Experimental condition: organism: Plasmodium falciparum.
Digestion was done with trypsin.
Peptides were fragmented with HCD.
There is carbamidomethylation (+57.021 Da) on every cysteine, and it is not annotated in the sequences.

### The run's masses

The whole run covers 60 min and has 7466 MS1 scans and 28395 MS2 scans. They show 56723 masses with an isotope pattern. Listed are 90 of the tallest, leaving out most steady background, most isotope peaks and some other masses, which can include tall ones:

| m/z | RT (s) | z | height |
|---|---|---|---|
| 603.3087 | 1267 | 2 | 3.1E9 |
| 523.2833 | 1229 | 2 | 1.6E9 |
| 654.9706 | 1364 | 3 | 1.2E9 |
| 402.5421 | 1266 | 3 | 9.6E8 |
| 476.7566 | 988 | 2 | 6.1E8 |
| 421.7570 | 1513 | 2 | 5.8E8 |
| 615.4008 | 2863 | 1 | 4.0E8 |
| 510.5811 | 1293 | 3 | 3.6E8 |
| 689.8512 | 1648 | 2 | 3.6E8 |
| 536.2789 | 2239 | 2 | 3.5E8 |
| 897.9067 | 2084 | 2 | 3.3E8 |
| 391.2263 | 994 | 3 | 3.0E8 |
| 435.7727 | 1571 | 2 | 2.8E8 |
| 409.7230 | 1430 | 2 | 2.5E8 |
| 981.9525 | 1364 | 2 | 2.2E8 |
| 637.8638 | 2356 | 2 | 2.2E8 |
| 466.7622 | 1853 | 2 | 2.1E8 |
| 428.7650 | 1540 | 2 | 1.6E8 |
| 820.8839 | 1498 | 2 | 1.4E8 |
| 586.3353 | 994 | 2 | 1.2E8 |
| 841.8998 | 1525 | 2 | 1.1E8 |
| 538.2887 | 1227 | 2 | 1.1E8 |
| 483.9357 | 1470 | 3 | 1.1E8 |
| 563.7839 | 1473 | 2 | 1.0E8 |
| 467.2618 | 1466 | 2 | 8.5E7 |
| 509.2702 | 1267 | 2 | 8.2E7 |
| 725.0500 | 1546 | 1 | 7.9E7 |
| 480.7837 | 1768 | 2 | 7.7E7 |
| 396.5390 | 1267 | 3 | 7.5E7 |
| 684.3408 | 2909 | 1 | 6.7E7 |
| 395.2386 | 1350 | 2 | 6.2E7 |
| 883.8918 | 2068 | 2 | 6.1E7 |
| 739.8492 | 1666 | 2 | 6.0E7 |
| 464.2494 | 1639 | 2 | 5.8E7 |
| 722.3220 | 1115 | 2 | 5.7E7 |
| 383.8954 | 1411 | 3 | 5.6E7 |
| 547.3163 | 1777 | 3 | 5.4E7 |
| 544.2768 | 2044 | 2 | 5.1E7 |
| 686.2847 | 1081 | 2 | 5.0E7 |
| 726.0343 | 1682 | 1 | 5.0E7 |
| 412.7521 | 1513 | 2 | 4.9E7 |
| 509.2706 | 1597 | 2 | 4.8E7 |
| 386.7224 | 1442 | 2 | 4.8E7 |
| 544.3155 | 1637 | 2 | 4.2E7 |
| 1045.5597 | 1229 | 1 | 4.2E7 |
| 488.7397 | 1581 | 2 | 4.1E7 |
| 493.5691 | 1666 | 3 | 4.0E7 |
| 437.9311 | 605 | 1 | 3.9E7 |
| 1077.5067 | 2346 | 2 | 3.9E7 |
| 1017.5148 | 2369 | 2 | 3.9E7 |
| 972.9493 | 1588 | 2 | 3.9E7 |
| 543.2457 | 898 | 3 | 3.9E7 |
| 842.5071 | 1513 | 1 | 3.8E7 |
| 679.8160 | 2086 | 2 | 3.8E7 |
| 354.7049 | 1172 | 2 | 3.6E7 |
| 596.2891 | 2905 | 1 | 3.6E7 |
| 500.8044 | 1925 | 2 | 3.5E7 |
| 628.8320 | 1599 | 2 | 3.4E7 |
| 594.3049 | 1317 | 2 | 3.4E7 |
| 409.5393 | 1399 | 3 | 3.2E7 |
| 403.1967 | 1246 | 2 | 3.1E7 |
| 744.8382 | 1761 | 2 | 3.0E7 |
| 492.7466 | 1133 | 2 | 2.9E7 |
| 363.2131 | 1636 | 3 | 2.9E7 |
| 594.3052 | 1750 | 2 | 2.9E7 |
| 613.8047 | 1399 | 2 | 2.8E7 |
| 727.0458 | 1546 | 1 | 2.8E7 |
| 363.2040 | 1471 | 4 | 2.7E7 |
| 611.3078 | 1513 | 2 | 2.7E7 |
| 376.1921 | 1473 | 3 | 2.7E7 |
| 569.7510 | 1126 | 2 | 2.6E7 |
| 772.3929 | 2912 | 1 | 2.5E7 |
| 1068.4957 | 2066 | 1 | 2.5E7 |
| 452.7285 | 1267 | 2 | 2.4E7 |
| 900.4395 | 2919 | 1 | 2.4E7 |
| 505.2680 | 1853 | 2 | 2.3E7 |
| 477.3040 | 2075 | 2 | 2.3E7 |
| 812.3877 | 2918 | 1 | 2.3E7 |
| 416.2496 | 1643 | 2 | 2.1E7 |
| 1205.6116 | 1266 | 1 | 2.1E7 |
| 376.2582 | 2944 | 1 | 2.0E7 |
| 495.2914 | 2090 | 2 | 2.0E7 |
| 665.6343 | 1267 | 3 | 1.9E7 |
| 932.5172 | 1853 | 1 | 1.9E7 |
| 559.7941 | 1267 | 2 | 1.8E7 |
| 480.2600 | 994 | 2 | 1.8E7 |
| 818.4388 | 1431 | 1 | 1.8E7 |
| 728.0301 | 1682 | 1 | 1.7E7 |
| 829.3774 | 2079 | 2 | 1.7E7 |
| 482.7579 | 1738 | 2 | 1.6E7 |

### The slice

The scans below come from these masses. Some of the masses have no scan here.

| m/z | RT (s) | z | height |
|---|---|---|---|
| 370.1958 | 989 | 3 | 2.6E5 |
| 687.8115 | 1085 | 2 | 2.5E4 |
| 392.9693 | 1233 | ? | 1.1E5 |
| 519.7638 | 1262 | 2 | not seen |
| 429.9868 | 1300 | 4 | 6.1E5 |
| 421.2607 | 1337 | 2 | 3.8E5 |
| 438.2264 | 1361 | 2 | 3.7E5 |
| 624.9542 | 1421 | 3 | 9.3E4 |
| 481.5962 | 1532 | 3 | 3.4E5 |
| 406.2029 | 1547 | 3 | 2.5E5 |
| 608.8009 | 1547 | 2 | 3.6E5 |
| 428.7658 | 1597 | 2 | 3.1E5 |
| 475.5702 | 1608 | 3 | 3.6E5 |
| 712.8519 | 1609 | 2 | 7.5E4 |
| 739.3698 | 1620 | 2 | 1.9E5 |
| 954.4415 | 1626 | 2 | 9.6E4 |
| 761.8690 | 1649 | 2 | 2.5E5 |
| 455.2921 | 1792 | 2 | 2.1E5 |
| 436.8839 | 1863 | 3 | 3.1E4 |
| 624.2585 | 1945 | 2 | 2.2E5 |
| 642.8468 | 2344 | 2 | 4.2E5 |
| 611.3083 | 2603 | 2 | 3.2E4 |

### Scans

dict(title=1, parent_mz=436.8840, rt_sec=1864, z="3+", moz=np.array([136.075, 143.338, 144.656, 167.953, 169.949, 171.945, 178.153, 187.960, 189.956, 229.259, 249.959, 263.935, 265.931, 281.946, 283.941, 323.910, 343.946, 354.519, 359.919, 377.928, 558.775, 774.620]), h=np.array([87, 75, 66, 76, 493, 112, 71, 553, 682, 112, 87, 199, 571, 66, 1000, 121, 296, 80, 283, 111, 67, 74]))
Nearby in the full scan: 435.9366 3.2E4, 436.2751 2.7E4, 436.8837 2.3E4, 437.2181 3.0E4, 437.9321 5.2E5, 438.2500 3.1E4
Annotation: no assignments
Proposed peptide: not identified

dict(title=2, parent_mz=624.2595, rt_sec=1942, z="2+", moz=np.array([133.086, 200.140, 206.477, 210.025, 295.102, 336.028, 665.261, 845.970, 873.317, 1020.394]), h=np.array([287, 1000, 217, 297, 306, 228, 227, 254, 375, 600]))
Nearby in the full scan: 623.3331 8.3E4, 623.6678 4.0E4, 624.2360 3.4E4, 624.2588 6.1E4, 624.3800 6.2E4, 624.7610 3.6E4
Annotation: a2 = 200.140 | b8 = 873.317 | y9 = 1020.394
Proposed peptide: LNDNDDEGNNK, 60% / something unlisted, 40%

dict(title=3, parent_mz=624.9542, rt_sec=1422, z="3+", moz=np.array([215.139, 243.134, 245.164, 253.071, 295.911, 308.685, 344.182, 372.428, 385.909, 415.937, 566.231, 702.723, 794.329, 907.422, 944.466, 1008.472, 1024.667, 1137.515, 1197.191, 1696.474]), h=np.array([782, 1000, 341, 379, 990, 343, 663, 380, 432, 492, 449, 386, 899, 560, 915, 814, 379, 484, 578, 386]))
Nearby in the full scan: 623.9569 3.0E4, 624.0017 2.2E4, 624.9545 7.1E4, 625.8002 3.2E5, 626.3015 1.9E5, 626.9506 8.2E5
Annotation: no assignments
Proposed peptide: none found

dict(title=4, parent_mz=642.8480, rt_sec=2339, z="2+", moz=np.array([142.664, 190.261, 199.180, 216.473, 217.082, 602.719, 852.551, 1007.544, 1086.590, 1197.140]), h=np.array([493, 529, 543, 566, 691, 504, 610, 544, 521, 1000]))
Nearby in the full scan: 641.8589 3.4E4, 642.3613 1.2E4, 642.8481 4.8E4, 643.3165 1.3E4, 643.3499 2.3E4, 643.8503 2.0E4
Annotation: b2 = 217.082 | y7 = 852.551
Proposed peptide: SEDTHIVKSLR, 50% / something unlisted, 50%

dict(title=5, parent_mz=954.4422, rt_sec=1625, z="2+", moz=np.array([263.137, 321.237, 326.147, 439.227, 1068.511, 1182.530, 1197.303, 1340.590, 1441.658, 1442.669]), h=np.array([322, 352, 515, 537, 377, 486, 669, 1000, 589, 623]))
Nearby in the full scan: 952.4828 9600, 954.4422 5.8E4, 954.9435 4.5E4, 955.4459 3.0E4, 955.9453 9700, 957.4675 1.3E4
Annotation: no assignments
Proposed peptide: not identified

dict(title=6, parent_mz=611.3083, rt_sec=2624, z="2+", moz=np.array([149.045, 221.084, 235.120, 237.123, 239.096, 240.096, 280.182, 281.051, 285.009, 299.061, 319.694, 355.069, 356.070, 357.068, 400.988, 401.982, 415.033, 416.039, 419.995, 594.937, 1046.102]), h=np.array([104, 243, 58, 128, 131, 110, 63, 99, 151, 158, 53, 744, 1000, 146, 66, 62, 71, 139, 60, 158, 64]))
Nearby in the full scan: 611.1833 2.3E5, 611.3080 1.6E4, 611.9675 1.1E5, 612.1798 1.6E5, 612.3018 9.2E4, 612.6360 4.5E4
Annotation: no assignments
Proposed peptide: unidentified

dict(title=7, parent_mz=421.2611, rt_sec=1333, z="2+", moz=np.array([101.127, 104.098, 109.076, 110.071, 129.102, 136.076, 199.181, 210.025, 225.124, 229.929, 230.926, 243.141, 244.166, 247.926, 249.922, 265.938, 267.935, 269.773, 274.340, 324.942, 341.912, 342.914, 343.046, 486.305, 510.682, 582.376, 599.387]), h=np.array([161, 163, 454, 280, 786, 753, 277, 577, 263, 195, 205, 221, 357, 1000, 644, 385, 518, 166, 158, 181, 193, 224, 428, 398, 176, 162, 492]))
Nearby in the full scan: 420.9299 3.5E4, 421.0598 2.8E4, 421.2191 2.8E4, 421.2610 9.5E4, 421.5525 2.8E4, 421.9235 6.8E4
Annotation: no assignments
Proposed peptide: unassigned

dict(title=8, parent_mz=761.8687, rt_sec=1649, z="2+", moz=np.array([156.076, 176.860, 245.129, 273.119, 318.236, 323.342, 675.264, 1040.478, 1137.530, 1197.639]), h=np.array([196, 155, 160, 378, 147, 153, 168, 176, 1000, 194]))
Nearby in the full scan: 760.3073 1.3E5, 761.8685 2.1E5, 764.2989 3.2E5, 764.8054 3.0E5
Annotation: a3 = 245.129 | b3 = 273.119 | y8 = 1040.478 | y9 = 1137.530
Proposed peptide: ASNLPYNNETMIR, 90%

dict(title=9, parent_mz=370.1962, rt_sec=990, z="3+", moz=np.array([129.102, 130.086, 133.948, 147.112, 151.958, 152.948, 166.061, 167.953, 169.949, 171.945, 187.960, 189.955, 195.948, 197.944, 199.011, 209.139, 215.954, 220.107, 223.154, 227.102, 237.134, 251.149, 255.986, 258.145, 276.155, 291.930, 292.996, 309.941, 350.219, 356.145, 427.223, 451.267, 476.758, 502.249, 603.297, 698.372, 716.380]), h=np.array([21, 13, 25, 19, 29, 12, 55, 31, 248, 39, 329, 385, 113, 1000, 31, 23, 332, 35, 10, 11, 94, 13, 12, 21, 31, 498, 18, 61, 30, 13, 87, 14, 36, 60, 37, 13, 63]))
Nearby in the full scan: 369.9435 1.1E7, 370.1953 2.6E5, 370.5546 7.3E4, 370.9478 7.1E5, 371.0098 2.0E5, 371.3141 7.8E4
Annotation: no assignments
Proposed peptide: no peptide assigned

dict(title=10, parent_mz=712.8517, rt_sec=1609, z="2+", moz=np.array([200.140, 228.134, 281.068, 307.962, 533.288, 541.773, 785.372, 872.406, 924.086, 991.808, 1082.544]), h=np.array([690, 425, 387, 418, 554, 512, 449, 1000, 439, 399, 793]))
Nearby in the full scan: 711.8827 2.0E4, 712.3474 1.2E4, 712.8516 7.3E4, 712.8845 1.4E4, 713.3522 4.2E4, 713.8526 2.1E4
Annotation: a2 = 200.140 | b2 = 228.134 | y4 = 533.288 | y9 2+ = 541.773 | y6 = 785.372 | y7 = 872.406 | y9 = 1082.544
Proposed peptide: NLDPISHDNMIR, 90%

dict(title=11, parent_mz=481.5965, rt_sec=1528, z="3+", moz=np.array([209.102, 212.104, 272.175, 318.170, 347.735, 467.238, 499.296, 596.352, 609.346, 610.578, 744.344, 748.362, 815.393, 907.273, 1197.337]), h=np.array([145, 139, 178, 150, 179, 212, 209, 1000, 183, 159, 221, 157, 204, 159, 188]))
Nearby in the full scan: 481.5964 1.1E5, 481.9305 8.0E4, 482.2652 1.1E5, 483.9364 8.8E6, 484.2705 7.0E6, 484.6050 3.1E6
Annotation: int PN = 212.104 | y2 = 272.175 | y4 = 499.296 | y5 = 596.352 | b6 = 748.362
Proposed peptide: KYIDNNVPNLPR, 90%

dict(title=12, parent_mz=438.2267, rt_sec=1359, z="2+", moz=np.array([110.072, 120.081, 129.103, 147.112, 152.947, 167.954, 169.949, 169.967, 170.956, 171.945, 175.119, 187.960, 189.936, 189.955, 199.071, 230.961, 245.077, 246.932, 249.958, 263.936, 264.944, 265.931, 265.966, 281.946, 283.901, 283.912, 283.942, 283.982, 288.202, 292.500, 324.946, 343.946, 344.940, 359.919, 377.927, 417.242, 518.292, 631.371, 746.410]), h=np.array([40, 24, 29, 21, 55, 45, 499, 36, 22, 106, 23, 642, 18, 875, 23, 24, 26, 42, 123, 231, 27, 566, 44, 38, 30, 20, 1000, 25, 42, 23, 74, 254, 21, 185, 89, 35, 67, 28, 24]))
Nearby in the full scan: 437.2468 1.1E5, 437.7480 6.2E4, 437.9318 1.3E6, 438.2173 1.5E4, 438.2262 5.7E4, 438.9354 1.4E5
Annotation: y1 = 175.119 | b2 = 245.077 | y2 = 288.202 | y3 = 417.242 | y4 = 518.292 | y5 = 631.371
Proposed peptide: DEITELR, 20% / EDITEIR, 20% / EDLTEIR, 20% / EDLETIR, 15% / something unlisted, 25%

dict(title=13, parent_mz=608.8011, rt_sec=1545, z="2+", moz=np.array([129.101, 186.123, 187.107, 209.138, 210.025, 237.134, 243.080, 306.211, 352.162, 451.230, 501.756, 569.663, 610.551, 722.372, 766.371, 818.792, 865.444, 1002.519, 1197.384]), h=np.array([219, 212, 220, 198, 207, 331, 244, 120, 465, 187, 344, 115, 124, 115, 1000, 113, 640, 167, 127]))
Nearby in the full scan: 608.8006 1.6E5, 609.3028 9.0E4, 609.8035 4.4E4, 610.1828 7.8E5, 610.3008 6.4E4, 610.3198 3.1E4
Annotation: a2 = 187.107 | int VH-CO = 209.138 | int VH = 237.134 | b3 = 352.162 | b4 = 451.230 | y8 2+ = 501.756 | y6 = 766.371 | y7 = 865.444
Proposed peptide: DVHVFEESVR, 90%

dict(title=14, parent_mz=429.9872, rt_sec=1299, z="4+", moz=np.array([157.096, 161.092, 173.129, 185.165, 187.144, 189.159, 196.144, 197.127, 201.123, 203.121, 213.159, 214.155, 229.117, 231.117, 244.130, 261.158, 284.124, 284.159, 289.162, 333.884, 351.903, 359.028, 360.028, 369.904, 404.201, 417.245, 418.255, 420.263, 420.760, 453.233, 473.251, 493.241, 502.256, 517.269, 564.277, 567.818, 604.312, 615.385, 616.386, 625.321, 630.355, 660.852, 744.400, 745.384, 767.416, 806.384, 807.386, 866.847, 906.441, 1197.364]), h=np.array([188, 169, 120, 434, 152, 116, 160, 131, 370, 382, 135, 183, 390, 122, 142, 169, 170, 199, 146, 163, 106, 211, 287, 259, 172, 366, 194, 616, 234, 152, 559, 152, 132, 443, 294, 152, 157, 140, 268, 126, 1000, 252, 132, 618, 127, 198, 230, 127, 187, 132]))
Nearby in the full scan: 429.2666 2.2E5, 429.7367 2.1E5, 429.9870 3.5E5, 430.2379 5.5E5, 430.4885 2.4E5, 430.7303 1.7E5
Annotation: a2 = 185.165 | b2 = 213.159 | y13 3+ = 473.251 | y4 = 493.241 | y14 3+ = 502.256 | y5 = 564.277 | y10 2+ = 567.818 | y11 2+ = 625.321 | y12 2+ = 660.852
Proposed peptide: VLSPADKTNVKAAW[+31.9898]GK, 35% / something unlisted, 65%

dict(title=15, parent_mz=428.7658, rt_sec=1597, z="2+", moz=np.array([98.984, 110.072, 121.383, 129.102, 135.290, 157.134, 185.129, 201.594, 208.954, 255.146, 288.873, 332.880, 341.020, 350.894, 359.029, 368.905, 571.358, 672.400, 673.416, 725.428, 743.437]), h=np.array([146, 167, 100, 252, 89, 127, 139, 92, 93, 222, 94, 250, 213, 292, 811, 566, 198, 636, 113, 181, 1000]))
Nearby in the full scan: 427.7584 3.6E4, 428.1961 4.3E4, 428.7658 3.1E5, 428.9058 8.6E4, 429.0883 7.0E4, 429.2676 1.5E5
Annotation: no assignments
Proposed peptide: no peptide assigned

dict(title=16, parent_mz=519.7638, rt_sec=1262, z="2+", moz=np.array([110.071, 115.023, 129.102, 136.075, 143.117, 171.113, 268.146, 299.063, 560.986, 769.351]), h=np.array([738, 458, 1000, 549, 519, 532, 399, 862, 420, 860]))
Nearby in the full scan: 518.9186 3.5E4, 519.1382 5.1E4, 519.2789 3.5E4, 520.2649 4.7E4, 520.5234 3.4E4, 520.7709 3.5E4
Annotation: imm Y = 136.075 | a2 = 143.117 | b2 = 171.113 | y6 = 769.351
Proposed peptide: GLVENYSTR, 90%

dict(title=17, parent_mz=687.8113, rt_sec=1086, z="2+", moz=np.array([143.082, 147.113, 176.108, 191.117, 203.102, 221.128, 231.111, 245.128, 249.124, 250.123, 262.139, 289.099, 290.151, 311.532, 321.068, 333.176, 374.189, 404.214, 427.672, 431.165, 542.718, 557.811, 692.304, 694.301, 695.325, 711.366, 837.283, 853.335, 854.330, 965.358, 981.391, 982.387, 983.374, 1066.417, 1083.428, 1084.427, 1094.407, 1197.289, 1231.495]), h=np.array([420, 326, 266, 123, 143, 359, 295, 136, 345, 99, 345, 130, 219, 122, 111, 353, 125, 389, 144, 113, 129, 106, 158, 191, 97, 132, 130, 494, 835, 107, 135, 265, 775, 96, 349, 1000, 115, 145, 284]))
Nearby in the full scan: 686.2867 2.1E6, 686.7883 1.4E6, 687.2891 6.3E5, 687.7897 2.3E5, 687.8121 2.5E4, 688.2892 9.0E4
Annotation: no assignments
Proposed peptide: no confident match

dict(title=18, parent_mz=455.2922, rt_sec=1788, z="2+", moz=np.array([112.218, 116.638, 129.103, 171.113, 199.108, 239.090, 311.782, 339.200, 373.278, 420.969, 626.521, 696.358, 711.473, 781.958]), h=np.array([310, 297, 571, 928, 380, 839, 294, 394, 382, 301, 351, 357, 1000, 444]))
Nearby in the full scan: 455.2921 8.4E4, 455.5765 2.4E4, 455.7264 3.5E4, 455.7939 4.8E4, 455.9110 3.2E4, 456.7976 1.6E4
Annotation: y1-H2O = 129.103 | a2 = 171.113 | b2 = 199.108 | int PIQ = 339.200 | y3 = 373.278 | y6 = 711.473
Proposed peptide: TPIQPLLK, 25% / something unlisted, 75%

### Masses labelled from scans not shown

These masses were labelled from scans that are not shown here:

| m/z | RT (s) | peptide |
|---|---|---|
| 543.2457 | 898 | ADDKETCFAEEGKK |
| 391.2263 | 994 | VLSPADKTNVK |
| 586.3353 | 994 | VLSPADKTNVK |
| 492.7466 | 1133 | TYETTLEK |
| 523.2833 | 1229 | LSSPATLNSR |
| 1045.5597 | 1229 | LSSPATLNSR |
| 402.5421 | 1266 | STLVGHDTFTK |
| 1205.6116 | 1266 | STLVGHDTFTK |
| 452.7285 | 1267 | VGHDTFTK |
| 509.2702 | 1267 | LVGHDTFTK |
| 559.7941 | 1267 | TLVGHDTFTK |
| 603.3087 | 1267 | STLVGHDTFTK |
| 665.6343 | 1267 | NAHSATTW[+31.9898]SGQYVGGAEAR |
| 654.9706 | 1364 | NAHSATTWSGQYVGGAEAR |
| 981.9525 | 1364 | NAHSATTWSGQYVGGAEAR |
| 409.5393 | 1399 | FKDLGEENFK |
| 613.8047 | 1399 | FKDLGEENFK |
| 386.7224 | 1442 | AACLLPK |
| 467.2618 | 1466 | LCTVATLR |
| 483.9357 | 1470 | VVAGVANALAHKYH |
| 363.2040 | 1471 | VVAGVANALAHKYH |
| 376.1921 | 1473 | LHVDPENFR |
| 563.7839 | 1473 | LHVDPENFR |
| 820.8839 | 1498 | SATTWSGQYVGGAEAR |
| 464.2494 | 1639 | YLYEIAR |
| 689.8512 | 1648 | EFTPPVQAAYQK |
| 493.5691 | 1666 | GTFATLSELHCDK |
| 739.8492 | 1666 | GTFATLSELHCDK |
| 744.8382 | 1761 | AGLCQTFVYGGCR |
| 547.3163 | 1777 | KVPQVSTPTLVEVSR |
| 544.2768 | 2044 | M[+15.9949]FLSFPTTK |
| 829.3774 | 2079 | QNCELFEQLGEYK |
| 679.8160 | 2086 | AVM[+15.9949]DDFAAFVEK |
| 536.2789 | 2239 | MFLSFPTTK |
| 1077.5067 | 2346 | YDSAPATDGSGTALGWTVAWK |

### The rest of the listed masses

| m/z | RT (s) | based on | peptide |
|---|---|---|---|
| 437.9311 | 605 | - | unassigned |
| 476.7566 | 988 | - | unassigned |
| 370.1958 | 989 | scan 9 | unassigned |
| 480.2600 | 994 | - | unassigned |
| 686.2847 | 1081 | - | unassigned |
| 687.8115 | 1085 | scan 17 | unassigned |
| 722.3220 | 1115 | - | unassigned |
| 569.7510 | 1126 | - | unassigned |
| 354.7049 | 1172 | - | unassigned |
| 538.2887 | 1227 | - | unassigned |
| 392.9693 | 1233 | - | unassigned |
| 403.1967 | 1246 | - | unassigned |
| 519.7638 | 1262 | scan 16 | GLVENYSTR |
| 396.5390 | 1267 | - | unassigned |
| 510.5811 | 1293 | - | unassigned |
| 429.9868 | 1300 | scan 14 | VLSPADKTNVKAAW[+31.9898]GK (only a guess) |
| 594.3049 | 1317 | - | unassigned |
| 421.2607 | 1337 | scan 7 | unassigned |
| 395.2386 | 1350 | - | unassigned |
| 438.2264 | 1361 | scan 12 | DEITELR (only a guess) |
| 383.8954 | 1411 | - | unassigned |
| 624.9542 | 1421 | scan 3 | unassigned |
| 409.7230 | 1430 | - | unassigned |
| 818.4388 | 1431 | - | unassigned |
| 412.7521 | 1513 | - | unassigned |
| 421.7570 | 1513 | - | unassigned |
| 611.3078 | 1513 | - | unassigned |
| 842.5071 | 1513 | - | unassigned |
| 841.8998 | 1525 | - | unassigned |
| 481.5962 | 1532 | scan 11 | KYIDNNVPNLPR |
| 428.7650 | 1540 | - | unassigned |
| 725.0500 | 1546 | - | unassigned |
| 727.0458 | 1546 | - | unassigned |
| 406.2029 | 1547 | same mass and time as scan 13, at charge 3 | DVHVFEESVR |
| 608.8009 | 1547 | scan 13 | DVHVFEESVR |
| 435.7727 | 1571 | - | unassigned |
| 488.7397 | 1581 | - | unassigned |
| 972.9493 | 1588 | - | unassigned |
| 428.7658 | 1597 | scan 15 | unassigned |
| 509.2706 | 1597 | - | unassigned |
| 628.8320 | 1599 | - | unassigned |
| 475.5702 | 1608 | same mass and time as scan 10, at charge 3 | NLDPISHDNMIR |
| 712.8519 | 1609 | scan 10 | NLDPISHDNMIR |
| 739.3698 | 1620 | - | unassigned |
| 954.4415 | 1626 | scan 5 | unassigned |
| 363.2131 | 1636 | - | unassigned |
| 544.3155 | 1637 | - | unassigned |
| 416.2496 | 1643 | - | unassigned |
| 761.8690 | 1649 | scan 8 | ASNLPYNNETMIR |
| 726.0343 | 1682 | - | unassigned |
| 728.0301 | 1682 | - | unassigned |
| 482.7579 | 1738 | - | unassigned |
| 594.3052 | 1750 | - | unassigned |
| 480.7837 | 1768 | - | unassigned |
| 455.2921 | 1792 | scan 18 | TPIQPLLK (only a guess) |
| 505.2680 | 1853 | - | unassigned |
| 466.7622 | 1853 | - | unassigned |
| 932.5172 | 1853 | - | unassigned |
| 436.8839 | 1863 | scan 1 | unassigned |
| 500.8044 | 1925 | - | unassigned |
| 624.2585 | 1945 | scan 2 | LNDNDDEGNNK (uncertain) |
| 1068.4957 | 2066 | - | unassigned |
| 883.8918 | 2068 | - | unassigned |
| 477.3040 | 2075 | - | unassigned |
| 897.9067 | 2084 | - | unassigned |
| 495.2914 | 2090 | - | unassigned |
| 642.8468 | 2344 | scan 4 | SEDTHIVKSLR (uncertain) |
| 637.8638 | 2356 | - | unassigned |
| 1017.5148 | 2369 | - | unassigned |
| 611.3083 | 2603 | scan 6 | unassigned |
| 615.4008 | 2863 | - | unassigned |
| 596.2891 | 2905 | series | probably a PEG-type polymer or detergent, one of a series 44.026 Da apart in neutral mass |
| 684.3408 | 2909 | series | probably a PEG-type polymer or detergent, one of a series 44.026 Da apart in neutral mass |
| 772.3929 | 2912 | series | probably a PEG-type polymer or detergent, one of a series 44.026 Da apart in neutral mass |
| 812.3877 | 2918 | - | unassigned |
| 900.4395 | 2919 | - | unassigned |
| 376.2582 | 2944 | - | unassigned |